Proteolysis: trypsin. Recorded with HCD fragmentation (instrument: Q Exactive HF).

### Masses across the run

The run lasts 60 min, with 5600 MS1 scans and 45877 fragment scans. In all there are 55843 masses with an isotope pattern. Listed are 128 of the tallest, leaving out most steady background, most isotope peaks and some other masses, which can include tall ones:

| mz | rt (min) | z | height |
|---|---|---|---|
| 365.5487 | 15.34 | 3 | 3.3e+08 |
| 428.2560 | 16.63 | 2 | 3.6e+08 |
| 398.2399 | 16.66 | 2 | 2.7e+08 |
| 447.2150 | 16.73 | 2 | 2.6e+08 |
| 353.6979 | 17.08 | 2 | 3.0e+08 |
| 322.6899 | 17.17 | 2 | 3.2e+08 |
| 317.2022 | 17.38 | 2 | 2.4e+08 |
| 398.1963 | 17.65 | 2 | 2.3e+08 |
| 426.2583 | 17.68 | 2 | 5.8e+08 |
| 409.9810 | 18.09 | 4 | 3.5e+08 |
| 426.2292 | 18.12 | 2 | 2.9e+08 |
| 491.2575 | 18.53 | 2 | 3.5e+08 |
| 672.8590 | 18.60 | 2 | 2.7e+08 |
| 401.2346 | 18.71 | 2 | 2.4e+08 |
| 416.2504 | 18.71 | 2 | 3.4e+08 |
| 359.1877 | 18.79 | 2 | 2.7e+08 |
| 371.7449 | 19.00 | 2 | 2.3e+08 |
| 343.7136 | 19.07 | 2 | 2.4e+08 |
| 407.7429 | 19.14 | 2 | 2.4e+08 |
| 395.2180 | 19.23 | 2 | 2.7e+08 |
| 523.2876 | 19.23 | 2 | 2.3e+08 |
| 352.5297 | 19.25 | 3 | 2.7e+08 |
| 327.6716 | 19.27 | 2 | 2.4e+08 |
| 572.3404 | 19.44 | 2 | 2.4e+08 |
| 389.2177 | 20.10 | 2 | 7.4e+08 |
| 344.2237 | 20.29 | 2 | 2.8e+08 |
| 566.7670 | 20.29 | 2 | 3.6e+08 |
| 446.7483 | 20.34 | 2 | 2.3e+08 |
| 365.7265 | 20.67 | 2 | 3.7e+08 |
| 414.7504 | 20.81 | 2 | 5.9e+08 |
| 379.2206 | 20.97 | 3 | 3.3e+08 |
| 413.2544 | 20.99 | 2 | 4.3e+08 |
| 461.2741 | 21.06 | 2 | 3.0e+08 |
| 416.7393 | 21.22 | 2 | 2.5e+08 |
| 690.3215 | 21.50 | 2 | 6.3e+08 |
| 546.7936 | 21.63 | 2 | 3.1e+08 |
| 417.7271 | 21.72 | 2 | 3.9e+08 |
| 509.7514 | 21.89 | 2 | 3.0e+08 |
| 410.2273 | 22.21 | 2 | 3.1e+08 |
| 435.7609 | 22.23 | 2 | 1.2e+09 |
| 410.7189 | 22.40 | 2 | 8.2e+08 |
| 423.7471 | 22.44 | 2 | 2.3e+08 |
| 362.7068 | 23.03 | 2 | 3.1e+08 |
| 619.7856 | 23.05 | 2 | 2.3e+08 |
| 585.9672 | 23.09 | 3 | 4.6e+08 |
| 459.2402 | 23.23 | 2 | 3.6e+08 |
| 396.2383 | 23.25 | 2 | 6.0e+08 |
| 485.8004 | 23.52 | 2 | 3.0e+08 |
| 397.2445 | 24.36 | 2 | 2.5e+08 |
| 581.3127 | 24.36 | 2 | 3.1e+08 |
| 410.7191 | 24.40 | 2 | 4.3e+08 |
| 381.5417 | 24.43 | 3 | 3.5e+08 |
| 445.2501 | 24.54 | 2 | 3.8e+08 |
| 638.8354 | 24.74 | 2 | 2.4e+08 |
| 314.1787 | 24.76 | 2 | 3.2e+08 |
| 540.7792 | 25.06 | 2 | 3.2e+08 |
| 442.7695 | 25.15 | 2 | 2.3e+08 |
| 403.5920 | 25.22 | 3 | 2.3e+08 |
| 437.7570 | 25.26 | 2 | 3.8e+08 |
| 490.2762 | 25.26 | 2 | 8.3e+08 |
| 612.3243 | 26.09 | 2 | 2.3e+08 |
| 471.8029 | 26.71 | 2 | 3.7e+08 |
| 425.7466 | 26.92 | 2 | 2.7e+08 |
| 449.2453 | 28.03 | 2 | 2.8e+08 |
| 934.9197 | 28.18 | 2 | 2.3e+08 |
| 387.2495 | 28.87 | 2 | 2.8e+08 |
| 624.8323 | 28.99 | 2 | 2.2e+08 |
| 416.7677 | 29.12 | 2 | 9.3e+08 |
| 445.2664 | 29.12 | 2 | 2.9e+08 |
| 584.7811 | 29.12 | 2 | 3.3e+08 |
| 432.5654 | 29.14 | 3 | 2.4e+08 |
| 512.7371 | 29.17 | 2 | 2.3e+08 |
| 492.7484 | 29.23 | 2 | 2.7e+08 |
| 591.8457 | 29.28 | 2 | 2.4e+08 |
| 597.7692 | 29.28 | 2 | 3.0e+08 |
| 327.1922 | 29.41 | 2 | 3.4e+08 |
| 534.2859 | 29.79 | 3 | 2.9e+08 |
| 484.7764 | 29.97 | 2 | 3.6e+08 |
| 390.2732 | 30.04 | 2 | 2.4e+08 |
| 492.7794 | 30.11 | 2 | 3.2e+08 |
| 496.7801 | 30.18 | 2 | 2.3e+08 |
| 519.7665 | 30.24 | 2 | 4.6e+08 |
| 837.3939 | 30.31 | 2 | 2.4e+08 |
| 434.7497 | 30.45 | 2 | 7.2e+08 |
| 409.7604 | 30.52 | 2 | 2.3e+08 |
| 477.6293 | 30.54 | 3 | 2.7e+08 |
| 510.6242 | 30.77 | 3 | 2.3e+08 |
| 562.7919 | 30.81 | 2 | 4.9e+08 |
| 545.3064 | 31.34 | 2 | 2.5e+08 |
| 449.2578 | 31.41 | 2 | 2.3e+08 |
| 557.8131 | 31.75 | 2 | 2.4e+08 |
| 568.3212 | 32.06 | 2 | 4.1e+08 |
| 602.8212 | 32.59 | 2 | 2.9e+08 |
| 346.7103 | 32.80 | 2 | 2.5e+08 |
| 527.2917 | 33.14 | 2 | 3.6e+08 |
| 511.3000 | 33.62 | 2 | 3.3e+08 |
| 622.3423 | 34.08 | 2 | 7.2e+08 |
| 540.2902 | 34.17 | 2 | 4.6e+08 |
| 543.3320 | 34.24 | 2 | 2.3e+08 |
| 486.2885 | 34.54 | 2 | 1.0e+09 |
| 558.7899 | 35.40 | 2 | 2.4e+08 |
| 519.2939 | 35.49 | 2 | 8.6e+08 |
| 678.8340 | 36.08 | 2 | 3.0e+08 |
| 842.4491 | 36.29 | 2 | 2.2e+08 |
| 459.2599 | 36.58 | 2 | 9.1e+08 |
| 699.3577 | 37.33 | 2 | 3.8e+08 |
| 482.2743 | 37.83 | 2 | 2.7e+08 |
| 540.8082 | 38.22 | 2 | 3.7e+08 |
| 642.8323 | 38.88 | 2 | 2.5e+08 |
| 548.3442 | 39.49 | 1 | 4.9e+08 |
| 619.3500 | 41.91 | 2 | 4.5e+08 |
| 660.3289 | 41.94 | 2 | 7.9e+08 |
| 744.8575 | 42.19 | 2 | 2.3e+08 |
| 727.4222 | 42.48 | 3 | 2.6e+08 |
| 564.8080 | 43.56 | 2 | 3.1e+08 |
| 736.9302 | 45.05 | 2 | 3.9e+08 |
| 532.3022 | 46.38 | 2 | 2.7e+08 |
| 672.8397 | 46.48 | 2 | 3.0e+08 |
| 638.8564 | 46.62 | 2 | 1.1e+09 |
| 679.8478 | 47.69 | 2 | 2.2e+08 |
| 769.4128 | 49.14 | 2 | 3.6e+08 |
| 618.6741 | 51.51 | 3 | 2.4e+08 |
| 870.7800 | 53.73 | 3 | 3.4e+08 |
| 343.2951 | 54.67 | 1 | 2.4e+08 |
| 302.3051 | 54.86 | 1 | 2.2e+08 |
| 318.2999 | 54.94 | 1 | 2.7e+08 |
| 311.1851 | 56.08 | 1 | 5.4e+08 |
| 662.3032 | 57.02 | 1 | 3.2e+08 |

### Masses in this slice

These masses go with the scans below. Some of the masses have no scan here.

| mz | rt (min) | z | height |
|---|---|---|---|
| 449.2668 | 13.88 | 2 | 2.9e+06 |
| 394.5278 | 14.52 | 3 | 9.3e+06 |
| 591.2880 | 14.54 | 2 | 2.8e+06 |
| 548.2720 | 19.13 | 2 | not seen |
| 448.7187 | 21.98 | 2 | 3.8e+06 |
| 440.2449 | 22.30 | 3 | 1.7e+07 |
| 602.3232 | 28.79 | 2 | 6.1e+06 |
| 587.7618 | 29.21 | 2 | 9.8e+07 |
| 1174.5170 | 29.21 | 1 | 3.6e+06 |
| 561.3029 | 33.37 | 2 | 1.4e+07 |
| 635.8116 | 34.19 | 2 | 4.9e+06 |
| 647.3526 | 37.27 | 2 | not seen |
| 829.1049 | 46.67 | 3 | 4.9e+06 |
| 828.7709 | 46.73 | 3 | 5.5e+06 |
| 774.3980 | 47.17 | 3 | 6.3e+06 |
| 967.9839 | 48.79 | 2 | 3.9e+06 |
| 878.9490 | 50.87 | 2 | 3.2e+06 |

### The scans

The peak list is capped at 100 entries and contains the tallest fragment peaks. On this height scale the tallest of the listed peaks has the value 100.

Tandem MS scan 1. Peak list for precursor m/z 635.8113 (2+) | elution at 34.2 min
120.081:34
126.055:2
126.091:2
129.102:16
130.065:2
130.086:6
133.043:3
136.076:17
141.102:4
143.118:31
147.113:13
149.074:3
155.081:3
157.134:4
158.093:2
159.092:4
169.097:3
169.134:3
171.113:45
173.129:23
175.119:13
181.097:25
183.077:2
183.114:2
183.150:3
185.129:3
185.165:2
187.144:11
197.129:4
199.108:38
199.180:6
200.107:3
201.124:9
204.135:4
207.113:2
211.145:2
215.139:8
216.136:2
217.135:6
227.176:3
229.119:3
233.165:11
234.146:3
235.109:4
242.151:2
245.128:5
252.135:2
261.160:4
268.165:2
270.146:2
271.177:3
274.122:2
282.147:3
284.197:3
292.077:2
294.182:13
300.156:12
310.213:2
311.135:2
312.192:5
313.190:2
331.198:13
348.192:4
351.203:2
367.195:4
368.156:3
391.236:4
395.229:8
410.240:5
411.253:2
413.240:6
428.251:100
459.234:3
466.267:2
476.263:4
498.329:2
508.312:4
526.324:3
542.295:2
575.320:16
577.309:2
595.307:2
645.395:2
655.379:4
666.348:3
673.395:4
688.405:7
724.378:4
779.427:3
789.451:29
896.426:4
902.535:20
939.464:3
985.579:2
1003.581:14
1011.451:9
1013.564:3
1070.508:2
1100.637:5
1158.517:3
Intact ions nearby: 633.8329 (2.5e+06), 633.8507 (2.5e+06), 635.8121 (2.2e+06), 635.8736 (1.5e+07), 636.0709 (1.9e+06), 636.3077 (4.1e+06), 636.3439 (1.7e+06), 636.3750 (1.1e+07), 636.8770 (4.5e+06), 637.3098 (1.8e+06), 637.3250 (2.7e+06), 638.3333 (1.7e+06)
Candidate peptides:
1. SLMC(+57.02)LAEVYGK	high
Matched peaks: 173.129 [a2+], 136.076 [Y immonium], 129.102 [y1-H2O+], 147.113 [y1+], 201.124 [b2+], 130.086 [y1-NH3+], 367.195 [y3+], 204.135 [y2+], 666.348 [y6+], 779.427 [y7+], 939.464 [y8+], 133.043 [C(cam) immonium], 595.307 [y5+], 183.114 [b2-H2O+], 466.267 [y4+], 1070.508 [y9+]
Likely interfering peptide: VAPTITLFPPSK (2+), giving 171.113 [b2+], 234.146 [y2+], 268.165 [b3+], 331.198 [y3+], 428.251 [y4+], 575.320 [y5+], 688.405 [y6+], 789.451 [y7+], 902.535 [y8+], 1003.581 [y9+], 1100.637 [y10+]

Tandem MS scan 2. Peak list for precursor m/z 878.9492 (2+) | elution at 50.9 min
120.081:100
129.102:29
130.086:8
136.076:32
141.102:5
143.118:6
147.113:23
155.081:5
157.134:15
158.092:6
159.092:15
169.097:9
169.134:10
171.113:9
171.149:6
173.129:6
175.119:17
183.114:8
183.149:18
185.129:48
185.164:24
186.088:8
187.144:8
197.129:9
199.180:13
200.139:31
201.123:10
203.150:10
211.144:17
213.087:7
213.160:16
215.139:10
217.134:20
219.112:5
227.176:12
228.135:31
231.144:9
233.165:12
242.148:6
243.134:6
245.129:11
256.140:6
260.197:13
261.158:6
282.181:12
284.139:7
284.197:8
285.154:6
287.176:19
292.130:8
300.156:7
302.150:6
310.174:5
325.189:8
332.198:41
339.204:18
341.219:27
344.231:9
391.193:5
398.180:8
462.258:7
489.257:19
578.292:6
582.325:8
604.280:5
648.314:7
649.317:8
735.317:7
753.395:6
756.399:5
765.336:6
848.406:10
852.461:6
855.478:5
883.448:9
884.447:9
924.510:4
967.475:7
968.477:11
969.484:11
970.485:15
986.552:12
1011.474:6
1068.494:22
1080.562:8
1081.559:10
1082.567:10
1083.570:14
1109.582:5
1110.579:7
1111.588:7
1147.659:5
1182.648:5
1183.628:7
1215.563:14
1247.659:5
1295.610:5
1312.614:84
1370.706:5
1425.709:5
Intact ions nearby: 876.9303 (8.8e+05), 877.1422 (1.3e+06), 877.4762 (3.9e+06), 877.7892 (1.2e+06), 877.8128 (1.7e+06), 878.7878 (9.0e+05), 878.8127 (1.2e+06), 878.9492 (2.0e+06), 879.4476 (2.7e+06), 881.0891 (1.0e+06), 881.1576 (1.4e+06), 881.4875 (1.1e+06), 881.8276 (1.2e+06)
Candidate peptides:
1. IAFLPFGYLMDQWR	very high
Matched peaks: 120.081 [F immonium], 1312.614 [y10+], 185.129 [b2+], 332.198 [b3+], 136.076 [Y immonium], 1068.494 [y8+], 489.257 [y3+], 175.119 [y1+], 157.134 [a2+], 159.092 [W immonium], 1215.563 [y9+], 848.406 [y6+], 1011.474 [y7+], 302.150 [PFG internal], 158.092 [y1-NH3+], 604.280 [y4+], 1425.709 [y11+]

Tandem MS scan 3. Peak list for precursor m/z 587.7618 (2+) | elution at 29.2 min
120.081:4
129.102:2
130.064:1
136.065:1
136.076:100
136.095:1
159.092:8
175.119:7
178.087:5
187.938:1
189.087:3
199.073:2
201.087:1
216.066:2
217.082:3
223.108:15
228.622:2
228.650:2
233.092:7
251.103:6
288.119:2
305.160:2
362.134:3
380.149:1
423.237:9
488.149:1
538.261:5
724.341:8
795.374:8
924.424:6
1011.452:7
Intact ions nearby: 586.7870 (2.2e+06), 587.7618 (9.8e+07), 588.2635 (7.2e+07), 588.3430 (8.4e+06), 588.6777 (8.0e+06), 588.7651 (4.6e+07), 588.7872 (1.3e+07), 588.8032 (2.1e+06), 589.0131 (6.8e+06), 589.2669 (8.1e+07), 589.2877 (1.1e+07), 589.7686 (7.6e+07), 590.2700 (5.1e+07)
Candidate peptides:
1. YSEAWDTFR	very high
Matched peaks: 136.076 [Y immonium], 223.108 [a2+], 423.237 [y3+], 795.374 [y6+], 159.092 [W immonium], 724.341 [y5+], 233.092 [b2-H2O+], 175.119 [y1+], 1011.452 [y8+], 251.103 [b2+], 924.424 [y7+], 538.261 [y4+], 120.081 [F immonium], 217.082 [SE internal], 189.087 [SE-CO internal], 362.134 [b3-H2O+], 288.119 [SEA internal], 199.073 [SE-H2O internal], 305.160 [y2-NH3+], 380.149 [b3+], 201.087 [EA internal]

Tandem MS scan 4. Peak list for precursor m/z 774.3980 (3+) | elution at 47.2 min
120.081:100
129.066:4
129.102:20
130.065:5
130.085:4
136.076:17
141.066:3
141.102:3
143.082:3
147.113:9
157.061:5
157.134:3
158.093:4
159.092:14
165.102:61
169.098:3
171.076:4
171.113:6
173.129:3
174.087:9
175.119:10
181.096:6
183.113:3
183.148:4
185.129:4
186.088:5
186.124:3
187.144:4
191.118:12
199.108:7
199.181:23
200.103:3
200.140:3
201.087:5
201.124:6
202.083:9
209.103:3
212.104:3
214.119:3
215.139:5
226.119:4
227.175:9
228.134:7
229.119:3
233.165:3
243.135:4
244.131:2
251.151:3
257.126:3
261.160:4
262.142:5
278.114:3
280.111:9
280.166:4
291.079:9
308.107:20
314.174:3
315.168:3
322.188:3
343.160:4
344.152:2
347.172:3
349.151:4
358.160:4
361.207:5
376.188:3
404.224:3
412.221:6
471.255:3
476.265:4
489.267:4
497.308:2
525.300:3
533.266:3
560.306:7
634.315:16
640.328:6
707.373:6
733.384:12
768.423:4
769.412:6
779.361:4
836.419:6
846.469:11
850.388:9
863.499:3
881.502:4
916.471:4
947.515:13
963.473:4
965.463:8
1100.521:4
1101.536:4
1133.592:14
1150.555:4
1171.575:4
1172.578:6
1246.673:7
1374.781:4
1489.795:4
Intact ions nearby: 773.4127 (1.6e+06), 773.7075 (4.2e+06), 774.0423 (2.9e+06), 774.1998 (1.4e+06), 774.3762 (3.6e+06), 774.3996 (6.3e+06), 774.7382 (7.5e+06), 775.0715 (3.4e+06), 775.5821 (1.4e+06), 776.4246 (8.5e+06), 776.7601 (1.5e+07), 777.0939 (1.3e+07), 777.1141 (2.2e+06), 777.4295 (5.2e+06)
Candidate peptides:
1. FC(+57.02)PTVNLDKLWTLVTEQTR	high
Matched peaks: 120.081 [F immonium], 308.107 [b2+], 634.315 [y5+], 1133.592 [y9+], 159.092 [W immonium], 947.515 [y8+], 733.384 [y6+], 846.469 [y7+], 175.119 [y1+], 280.111 [a2+], 1246.673 [y10+], 640.328 [PTVNLD internal], 412.221 [PTVN internal], 1172.578 [b10-NH3+ iso1], 1489.795 [y12+], 1171.575 [b10-NH3+], 1374.781 [y11+], 158.093 [y1-NH3+], 343.160 [NLD internal], 525.300 [PTVNL internal], 404.224 [y3+], 315.168 [TVN internal], 533.266 [y4+], 471.255 [NLDK internal]

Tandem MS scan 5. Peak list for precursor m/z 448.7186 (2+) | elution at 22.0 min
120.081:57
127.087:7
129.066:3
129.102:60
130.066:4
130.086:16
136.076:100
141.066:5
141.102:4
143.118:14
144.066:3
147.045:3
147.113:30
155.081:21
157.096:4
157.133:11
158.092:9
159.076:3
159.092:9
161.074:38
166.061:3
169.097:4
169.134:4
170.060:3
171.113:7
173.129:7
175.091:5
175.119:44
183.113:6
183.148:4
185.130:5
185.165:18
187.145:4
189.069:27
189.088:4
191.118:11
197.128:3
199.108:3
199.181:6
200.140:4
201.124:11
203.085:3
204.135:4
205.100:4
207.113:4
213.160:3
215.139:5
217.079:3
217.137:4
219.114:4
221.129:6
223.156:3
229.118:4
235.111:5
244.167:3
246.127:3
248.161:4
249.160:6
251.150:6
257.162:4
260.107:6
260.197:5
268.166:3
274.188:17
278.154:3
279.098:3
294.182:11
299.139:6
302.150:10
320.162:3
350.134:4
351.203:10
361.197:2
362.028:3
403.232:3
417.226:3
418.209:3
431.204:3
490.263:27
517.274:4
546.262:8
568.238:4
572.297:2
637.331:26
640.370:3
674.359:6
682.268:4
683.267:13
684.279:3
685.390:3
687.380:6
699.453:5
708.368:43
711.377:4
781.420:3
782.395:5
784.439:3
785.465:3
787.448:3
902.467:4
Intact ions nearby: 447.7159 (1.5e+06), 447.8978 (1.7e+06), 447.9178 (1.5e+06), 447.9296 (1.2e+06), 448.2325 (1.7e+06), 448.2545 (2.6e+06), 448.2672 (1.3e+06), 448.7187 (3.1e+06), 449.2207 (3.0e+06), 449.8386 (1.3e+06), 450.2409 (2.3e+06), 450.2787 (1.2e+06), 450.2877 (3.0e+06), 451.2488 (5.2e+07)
Candidate peptides:
1. GMAFSEVR	very high
Matched peaks: 120.081 [F immonium], 175.119 [y1+], 708.368 [y6+], 161.074 [a2+], 490.263 [y4+], 189.069 [b2+], 637.331 [y5+], 274.188 [y2+], 158.092 [y1-NH3+], 260.107 [b3+], 257.162 [y2-NH3+], 403.232 [y3+]

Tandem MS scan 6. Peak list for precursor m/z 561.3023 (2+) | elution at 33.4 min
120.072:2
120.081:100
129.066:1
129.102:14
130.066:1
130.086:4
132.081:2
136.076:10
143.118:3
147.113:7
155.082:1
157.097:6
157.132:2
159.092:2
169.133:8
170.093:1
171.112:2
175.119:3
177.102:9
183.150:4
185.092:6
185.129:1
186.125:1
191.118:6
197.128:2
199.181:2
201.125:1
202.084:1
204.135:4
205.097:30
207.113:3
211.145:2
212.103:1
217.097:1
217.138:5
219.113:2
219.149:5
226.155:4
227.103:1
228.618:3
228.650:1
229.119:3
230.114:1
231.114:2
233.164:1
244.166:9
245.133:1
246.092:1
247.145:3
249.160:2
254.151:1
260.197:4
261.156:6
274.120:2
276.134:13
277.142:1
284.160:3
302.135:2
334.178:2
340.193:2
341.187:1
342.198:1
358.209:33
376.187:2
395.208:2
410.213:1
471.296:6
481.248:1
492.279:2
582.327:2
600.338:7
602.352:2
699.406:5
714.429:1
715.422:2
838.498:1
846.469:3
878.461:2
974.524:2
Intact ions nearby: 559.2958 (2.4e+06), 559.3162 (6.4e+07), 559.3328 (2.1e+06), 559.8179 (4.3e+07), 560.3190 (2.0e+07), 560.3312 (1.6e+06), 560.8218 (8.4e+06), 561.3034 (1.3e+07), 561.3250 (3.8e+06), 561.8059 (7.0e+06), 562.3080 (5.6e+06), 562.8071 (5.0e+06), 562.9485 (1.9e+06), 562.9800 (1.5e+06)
Candidate peptides:
1. FGAFVELPGGK	very high
Matched peaks: 120.081 [F immonium], 358.209 [y4+], 205.097 [b2+], 129.102 [y1-H2O+], 276.134 [b3+], 177.102 [a2+], 600.338 [y6+], 147.113 [y1+], 191.118 [AF-CO internal], 261.156 [y3+], 471.296 [y5+], 699.406 [y7+], 219.149 [FV-CO internal], 204.135 [y2+], 183.150 [LP-CO internal], 130.086 [y1-NH3+], 247.145 [FV internal], 846.469 [y8+], 229.119 [VE internal], 376.187 [FVE internal], 211.145 [LP internal], 974.524 [y10+], 219.113 [AF internal], 582.327 [y6-H2O+], 129.066 [GA internal], 212.103 [PGG internal], 201.125 [VE-CO internal], 186.125 [y2-H2O+], 341.187 [y4-NH3+], 155.082 [PG internal]

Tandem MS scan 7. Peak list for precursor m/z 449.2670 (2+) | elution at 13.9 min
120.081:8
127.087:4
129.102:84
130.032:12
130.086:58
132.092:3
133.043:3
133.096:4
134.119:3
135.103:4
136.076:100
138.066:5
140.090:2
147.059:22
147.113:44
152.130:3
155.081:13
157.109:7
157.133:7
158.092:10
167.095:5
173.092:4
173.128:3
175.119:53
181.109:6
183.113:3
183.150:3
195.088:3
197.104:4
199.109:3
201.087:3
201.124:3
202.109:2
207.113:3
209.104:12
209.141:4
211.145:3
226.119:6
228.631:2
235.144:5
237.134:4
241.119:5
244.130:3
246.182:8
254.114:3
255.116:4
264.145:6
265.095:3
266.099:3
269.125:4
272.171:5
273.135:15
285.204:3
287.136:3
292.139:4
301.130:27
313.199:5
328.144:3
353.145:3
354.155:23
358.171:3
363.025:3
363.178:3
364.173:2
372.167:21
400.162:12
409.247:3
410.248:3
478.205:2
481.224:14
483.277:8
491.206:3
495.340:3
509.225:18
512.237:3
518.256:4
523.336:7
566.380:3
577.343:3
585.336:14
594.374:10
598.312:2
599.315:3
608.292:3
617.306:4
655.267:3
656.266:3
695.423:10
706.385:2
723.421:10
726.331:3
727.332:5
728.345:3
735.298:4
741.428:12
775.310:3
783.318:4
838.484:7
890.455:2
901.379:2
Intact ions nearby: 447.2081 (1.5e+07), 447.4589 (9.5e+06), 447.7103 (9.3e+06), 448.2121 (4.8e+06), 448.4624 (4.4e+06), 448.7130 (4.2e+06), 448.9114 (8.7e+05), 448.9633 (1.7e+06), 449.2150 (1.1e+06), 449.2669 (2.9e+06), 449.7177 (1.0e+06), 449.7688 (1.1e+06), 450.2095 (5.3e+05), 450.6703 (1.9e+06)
Candidate peptides:
1. RGVPLAER	very high
Matched peaks: 175.119 [y1+], 585.336 [y5+], 741.428 [y7+], 158.092 [y1-NH3+], 594.374 [b6+], 723.421 [b7+], 695.423 [a7+], 523.336 [b5+], 157.109 [y1-H2O+], 313.199 [b3+], 197.104 [b2-NH3+], 358.171 [y3-NH3+], 495.340 [a5+], 287.136 [y2-NH3+], 566.380 [a6+], 577.343 [b6-NH3+], 285.204 [a3+], 410.248 [b4+], 706.385 [b7-NH3+]

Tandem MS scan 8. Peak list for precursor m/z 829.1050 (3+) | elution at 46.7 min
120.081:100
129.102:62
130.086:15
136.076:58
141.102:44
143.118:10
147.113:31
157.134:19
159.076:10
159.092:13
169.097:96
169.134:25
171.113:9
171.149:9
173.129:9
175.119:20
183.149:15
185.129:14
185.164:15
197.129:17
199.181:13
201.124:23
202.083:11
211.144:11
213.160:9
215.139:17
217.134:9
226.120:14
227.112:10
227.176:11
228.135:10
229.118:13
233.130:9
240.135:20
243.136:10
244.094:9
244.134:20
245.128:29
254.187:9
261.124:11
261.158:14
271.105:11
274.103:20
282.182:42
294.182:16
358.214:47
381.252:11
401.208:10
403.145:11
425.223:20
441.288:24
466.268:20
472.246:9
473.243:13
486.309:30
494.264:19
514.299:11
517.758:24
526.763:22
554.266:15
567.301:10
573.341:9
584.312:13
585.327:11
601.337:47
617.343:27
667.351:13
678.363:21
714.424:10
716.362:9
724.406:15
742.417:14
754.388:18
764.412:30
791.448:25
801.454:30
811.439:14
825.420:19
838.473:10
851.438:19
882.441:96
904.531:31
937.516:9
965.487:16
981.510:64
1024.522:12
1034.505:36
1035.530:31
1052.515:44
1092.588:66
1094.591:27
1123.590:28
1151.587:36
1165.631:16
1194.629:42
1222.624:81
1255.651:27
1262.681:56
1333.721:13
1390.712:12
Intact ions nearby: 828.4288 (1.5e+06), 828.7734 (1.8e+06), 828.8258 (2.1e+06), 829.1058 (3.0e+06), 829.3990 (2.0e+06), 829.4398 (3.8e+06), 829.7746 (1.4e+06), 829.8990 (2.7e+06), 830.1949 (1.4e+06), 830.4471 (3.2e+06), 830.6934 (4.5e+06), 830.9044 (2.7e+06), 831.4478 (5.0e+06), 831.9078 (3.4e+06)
Candidate peptides:
1. SRPYLFSNSVAPAIVGASLEMFK at M+1	very high
Matched peaks: 120.081 [F immonium], 882.441 [y8+], 169.097 [AP internal], 1222.624 [b11+], 981.510 [y9+], 129.102 [y1-H2O+], 136.076 [Y immonium], 1262.681 [y12+], 1052.515 [b9+], 141.102 [AP-CO internal], 1194.629 [a11+], 282.182 [PAI internal], 1034.505 [b9-H2O+], 1151.587 [b10+], 147.113 [y1+], 764.412 [b6+], 1123.590 [a10+], 1094.591 [y10+], 617.343 [b5+], 517.758 [b9-H2O++], 201.124 [SL internal], 526.763 [b9++], 240.135 [APA internal], 425.223 [y3+], 157.134 [AI-CO internal], 825.420 [y7+], 851.438 [b7+], 754.388 [y6+], 215.139 [LE-CO internal], 294.182 [y2+], 1165.631 [y11+], 965.487 [b8+], 185.164 [IV-CO internal], 130.086 [y1-NH3+], 554.266 [y4+], 261.158 [LF internal], 185.129 [AI internal], 1333.721 [y13+], 667.351 [y5+], 1390.712 [b13+], 1024.522 [a9+], 261.124 [PY internal], 202.083 [SN internal], 381.252 [PAIV internal], 143.118 [VA-CO internal], 159.076 [AS internal], 228.135 [VGA internal], 243.136 [LE internal], 227.112 [b2-NH3+], 173.129 [SL-CO internal], 171.113 [VA internal], 233.130 [PY-CO internal], 213.160 [IV internal]

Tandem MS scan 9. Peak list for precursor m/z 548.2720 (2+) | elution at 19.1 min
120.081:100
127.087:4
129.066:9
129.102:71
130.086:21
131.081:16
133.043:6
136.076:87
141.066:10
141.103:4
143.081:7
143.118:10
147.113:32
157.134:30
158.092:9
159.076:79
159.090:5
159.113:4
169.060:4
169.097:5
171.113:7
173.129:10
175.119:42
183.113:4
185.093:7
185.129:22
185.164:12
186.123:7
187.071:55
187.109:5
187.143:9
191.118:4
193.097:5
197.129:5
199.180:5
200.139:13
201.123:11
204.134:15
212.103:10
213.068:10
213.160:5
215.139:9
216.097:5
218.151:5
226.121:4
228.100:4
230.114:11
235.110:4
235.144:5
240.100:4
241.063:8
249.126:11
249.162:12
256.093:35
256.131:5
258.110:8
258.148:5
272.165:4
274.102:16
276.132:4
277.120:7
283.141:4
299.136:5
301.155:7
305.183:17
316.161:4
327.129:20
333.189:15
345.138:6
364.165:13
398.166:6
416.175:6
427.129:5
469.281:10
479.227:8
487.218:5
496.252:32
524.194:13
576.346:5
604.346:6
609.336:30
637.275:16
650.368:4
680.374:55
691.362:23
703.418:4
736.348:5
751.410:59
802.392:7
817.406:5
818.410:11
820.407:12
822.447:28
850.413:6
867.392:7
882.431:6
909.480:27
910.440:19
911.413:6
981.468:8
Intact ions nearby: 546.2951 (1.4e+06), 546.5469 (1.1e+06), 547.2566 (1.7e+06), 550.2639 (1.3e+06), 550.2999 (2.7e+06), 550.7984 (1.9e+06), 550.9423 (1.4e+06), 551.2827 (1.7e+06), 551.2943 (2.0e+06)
Candidate peptides:
1. DASAAAIYGTR	high
Matched peaks: 136.076 [Y immonium], 159.076 [a2+], 751.410 [y7+], 680.374 [y6+], 187.071 [b2+], 175.119 [y1+], 256.093 [b3-H2O+], 496.252 [y4+], 157.134 [AI-CO internal], 609.336 [y5+], 822.447 [y8+], 909.480 [y9+], 185.129 [AI internal], 327.129 [b4-H2O+], 274.102 [b3+], 333.189 [y3+], 230.114 [ASA internal], 212.103 [ASA-H2O internal], 158.092 [y1-NH3+], 479.227 [y4-NH3+], 143.081 [AA internal], 345.138 [b4+], 398.166 [b5-H2O+], 416.175 [b5+], 487.218 [b6+], 169.060 [b2-H2O+], 316.161 [y3-NH3+]

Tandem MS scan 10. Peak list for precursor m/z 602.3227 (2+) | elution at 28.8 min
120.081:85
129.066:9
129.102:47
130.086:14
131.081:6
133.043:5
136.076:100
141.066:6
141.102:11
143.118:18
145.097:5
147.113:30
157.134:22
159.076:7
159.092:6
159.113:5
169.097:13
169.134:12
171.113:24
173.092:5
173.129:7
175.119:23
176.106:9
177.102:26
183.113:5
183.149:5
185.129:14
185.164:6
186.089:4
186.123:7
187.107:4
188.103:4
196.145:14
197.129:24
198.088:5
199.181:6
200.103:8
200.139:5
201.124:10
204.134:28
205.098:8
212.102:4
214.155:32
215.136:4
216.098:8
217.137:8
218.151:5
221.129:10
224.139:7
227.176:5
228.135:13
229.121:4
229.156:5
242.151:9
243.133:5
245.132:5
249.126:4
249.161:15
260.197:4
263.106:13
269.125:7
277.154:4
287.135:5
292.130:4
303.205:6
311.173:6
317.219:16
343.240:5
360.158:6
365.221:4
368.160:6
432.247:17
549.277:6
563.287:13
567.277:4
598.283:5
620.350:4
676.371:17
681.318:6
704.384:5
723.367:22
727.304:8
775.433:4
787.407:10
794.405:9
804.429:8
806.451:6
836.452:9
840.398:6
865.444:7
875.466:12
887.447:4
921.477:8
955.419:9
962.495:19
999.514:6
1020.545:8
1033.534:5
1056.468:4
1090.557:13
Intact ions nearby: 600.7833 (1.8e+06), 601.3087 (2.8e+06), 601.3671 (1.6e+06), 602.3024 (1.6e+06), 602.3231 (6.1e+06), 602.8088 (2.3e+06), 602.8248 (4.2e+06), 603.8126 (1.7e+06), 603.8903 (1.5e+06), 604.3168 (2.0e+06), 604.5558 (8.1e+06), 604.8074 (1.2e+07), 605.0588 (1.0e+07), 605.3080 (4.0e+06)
Candidate peptides:
1. LGGTAQLMDIGK	very high
Matched peaks: 129.102 [y1-H2O+], 147.113 [y1+], 204.134 [y2+], 171.113 [b2+], 143.118 [a2+], 432.247 [y4+], 676.371 [y6+], 317.219 [y3+], 130.086 [y1-NH3+], 563.287 [y5+], 228.135 [b3+], 1090.557 [y11+], 875.466 [y8+], 787.407 [y7-NH3+], 804.429 [y7+], 216.098 [GGT internal], 186.123 [y2-H2O+], 360.158 [LMD internal], 311.173 [b4-H2O+], 287.135 [GGTA internal], 198.088 [GGT-H2O internal], 200.139 [a3+], 1033.534 [y10+], 187.107 [y2-NH3+]
Likely interfering peptide: FTDLMEYER (2+), giving 175.119 [y1+], 249.126 [b2+], 727.304 [y5+], 840.398 [y6+], 955.419 [y7+], 1056.468 [y8+]

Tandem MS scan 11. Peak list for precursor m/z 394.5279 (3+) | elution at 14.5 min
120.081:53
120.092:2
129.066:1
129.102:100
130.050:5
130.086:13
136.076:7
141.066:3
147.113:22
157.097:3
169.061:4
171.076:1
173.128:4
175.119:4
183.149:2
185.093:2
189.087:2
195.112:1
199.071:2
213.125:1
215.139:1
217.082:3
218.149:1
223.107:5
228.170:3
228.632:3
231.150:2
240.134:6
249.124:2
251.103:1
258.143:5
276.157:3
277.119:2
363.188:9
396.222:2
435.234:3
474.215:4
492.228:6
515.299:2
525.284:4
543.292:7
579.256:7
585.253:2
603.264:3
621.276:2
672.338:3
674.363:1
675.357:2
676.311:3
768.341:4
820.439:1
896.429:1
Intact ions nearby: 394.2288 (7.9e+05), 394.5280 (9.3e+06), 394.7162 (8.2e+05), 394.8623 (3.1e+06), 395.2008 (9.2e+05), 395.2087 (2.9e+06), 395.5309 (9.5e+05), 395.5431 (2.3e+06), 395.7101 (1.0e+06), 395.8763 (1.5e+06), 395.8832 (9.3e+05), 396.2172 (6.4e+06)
Candidate peptides:
1. EGVKFEESEK	very high
Matched peaks: 129.102 [y1-H2O+], 120.081 [F immonium], 147.113 [y1+], 130.086 [y1-NH3+], 363.188 [y3+], 543.292 [b5-H2O+], 492.228 [y4+], 258.143 [a3+], 474.215 [y4-H2O+], 169.061 [b2-H2O+], 768.341 [y6+], 228.170 [VK internal], 603.264 [y5-H2O+], 276.157 [y2+], 217.082 [ES internal], 672.338 [b6-H2O+], 157.097 [GV internal], 189.087 [ES-CO internal], 249.124 [FE-CO internal], 621.276 [y5+], 396.222 [b4-H2O+], 199.071 [ES-H2O internal], 277.119 [FE internal], 896.429 [y7+]

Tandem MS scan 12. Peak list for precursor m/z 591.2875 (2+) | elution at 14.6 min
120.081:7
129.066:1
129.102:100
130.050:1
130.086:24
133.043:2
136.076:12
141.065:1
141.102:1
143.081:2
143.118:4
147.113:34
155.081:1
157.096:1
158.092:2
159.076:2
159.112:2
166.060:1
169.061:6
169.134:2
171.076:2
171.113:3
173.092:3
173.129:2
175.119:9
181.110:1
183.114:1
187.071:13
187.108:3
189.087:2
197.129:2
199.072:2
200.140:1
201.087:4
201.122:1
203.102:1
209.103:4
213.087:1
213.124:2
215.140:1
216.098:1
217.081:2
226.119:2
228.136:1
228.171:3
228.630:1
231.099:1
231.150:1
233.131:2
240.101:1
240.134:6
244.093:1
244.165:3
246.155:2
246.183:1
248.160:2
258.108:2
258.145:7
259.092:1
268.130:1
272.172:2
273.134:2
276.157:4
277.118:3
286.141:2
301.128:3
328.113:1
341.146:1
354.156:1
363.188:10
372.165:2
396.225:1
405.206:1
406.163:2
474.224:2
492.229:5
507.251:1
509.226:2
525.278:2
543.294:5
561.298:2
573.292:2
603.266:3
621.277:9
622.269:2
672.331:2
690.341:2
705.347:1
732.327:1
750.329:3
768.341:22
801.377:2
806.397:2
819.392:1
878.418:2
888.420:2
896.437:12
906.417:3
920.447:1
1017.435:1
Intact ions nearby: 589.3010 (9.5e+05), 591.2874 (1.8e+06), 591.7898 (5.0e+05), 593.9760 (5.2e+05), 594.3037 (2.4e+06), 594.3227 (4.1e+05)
Same neutral mass as scan 11, at another charge and at about the same time. Recurring here: scan 11's y1+, y2+, y3+, y4+, y5+, y6+ and y7+.
Candidate peptides:
1. EGVKFEESEK	very high
Matched peaks: 129.102 [y1-H2O+], 147.113 [y1+], 130.086 [y1-NH3+], 768.341 [y6+], 187.071 [b2+], 896.437 [y7+], 363.188 [y3+], 621.277 [y5+], 258.145 [a3+], 120.081 [F immonium], 169.061 [b2-H2O+], 543.294 [b5-H2O+], 492.229 [y4+], 276.157 [y2+], 228.171 [VK internal], 750.329 [y6-H2O+], 603.266 [y5-H2O+], 277.118 [FE internal], 906.417 [b8+], 801.377 [b7-H2O+], 888.420 [b8-H2O+], 406.163 [FEE internal], 561.298 [b5+], 286.141 [b3+], 189.087 [ES-CO internal], 159.076 [a2+], 474.224 [y4-H2O+], 672.331 [b6-H2O+], 878.418 [y7-H2O+], 690.341 [b6+], 217.081 [ES internal], 509.226 [b9-H2O++], 199.072 [ES-H2O internal], 396.225 [b4-H2O+], 231.099 [EE-CO internal], 1017.435 [b9-H2O+], 819.392 [b7+], 157.096 [GV internal], 259.092 [EE internal], 268.130 [b3-H2O+]

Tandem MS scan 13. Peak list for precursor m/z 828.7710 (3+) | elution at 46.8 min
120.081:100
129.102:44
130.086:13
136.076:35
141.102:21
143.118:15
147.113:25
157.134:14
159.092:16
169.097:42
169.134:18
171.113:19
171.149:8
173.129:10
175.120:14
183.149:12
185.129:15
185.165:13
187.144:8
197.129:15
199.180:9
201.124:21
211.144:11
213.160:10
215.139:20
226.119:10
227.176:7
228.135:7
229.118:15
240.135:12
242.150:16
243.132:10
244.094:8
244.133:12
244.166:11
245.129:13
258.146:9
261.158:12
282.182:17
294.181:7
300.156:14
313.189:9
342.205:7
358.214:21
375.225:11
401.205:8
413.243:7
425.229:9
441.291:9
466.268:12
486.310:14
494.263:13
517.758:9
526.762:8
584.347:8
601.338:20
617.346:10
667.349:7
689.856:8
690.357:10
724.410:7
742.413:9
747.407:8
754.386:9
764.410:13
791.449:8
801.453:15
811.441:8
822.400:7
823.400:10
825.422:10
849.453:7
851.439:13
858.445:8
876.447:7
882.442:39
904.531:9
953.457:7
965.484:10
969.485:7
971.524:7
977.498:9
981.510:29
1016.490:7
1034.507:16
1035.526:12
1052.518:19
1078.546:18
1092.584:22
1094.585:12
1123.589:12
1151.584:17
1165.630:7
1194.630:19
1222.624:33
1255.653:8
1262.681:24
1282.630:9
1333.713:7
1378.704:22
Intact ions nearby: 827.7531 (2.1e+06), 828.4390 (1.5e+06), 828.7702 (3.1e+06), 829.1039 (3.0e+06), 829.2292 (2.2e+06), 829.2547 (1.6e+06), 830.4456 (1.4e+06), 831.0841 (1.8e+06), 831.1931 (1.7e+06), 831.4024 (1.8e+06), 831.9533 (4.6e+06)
Candidate peptides:
1. SRPYLFSNSVAPAIVGASLEMFK	very high
Matched peaks: 120.081 [F immonium], 129.102 [y1-H2O+], 882.442 [y8+], 136.076 [Y immonium], 1222.624 [b11+], 981.510 [y9+], 147.113 [y1+], 1262.681 [y12+], 1052.518 [b9+], 1194.630 [a11+], 282.182 [PAI internal], 1151.584 [b10+], 1034.507 [b9-H2O+], 764.410 [b6+], 851.439 [b7+], 130.086 [y1-NH3+], 1094.585 [y10+], 1123.589 [a10+], 240.135 [APA internal], 617.346 [b5+], 965.484 [b8+], 825.422 [y7+], 517.758 [b9-H2O++], 754.386 [y6+], 258.146 [SVA internal], 526.762 [b9++], 401.205 [ASLE internal], 1165.630 [y11+], 294.181 [y2+], 1333.713 [y13+], 228.135 [VGA internal], 667.349 [y5+]

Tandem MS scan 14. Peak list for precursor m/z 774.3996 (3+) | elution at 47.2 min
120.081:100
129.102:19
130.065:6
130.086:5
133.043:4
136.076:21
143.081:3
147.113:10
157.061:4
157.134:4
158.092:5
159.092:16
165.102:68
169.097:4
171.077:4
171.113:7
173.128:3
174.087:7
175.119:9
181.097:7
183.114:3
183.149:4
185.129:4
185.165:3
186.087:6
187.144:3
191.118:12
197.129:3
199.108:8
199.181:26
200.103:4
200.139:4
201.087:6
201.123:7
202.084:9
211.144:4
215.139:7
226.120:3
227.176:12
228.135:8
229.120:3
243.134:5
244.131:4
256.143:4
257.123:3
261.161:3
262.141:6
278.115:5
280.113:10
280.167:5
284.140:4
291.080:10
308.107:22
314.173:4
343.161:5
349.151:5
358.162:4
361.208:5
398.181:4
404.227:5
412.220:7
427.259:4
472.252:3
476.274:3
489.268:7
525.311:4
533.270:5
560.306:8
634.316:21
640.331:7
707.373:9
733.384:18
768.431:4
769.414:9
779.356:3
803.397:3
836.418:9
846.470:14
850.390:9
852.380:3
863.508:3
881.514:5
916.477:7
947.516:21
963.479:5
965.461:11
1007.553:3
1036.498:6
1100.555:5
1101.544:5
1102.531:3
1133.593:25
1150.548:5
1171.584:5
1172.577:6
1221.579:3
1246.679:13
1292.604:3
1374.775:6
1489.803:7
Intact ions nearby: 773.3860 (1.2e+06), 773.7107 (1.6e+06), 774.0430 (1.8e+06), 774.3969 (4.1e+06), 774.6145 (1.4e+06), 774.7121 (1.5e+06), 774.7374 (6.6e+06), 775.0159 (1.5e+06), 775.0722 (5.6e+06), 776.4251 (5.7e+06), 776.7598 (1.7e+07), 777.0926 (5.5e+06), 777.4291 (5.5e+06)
The same precursor as scan 4 and at about the same time. The peaks in common include that scan's y5+, y6+, y7+, y8+, y9+, y10+, y11+ and y12+.
Candidate peptides:
1. FC(+57.02)PTVNLDKLWTLVTEQTR	high
Matched peaks: 120.081 [F immonium], 1133.593 [y9+], 308.107 [b2+], 947.516 [y8+], 634.316 [y5+], 733.384 [y6+], 159.092 [W immonium], 846.470 [y7+], 1246.679 [y10+], 280.113 [a2+], 175.119 [y1+], 412.220 [PTVN internal], 640.331 [PTVNLD internal], 1489.803 [y12+], 1374.775 [y11+], 1172.577 [b10-NH3+ iso1], 343.161 [NLD internal], 404.227 [y3+], 1171.584 [b10-NH3+], 533.270 [y4+], 158.092 [y1-NH3+], 133.043 [C(cam) immonium], 1007.553 [y17++]

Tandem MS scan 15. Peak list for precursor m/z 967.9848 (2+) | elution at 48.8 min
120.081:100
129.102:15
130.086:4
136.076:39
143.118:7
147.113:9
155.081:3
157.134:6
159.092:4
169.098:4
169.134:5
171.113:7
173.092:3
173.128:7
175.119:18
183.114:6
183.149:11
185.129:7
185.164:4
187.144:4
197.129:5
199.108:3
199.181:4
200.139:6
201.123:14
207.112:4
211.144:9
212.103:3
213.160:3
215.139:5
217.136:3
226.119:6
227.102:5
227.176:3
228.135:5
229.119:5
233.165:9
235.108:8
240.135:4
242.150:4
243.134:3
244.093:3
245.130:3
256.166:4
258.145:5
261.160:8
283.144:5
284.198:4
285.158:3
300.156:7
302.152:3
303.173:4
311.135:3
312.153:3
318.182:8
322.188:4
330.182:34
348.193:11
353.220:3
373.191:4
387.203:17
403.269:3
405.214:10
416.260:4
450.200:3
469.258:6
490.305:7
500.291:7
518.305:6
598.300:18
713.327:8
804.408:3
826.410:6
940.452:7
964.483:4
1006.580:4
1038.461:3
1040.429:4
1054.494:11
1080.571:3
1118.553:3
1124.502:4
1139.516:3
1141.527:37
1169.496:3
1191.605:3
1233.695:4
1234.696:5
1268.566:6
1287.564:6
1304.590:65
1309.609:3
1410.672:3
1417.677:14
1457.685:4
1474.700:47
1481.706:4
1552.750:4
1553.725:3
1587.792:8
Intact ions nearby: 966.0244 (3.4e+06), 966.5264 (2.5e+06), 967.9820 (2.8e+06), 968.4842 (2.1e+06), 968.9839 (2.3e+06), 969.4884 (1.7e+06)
Candidate peptides:
1. LSFLGIYSNNLDEFFR	very high
Matched peaks: 120.081 [F immonium], 1304.590 [y10+], 1474.700 [y12+], 136.076 [Y immonium], 1141.527 [y9+], 330.182 [b3-H2O+], 175.119 [y1+], 598.300 [y4+], 201.123 [b2+], 1417.677 [y11+], 1054.494 [y8+], 348.193 [b3+], 405.214 [SFLG internal], 233.165 [FL-CO internal], 318.182 [FLG internal], 235.108 [SF internal], 713.327 [y5+], 261.160 [FL internal], 1587.792 [y13+], 173.128 [a2+], 500.291 [b5-H2O+], 171.113 [LG internal], 143.118 [LG-CO internal], 940.452 [y7+], 200.139 [NL-CO internal], 469.258 [y3+], 183.114 [b2-H2O+], 1287.564 [y10-NH3+], 826.410 [y6+], 229.119 [LD internal], 228.135 [NL internal], 284.198 [LGI internal], 207.112 [SF-CO internal], 322.188 [y2+], 1124.502 [y9-NH3+]

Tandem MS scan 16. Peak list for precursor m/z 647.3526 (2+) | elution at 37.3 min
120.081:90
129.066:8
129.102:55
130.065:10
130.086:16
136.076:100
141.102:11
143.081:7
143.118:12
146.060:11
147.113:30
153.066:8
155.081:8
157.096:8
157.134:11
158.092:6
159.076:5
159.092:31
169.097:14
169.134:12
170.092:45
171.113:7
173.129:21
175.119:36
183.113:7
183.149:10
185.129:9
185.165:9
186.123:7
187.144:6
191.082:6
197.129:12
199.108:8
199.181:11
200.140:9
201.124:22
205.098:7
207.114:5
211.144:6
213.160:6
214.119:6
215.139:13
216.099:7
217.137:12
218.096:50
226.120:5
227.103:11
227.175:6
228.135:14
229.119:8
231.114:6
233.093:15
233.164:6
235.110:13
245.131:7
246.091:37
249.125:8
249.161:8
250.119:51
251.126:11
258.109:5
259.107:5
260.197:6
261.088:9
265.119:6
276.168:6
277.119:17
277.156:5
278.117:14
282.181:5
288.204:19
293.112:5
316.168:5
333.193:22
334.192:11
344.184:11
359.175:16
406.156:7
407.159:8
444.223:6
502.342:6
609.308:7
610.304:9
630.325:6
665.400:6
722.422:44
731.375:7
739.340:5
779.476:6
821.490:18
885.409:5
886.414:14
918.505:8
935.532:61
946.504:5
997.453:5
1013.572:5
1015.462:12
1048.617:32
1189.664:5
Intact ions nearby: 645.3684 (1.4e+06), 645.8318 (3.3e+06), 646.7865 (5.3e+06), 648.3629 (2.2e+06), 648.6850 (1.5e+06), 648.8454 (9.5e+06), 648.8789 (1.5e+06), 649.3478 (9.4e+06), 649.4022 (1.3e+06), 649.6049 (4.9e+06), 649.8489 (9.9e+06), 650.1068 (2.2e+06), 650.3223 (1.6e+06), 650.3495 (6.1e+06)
Candidate peptides:
1. NMINVGYLITR	very high
Matched peaks: 136.076 [Y immonium], 935.532 [y8+], 218.096 [a2+], 722.422 [y6+], 246.091 [b2+], 175.119 [y1+], 1048.617 [y9+], 821.490 [y7+], 359.175 [b3+], 918.505 [y8-NH3+], 665.400 [y5+], 158.092 [y1-NH3+], 276.168 [y2+]

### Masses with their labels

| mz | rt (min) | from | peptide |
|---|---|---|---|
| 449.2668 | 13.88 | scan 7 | RGVPLAER |
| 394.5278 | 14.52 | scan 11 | EGVKFEESEK |
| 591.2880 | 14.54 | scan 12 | EGVKFEESEK |
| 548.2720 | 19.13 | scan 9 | DASAAAIYGTR |
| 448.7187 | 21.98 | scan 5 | GMAFSEVR |
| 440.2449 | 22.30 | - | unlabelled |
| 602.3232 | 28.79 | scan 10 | LGGTAQLMDIGK |
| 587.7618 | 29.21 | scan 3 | YSEAWDTFR |
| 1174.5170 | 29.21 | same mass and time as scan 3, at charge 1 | YSEAWDTFR |
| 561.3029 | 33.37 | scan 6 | FGAFVELPGGK |
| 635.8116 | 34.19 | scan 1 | SLMC(+57.02)LAEVYGK |
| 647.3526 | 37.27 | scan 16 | NMINVGYLITR |
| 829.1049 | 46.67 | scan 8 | SRPYLFSNSVAPAIVGASLEMFK at M+1 |
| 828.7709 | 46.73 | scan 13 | SRPYLFSNSVAPAIVGASLEMFK |
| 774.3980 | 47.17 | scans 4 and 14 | FC(+57.02)PTVNLDKLWTLVTEQTR |
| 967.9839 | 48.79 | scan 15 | LSFLGIYSNNLDEFFR |
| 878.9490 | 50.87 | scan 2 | IAFLPFGYLMDQWR |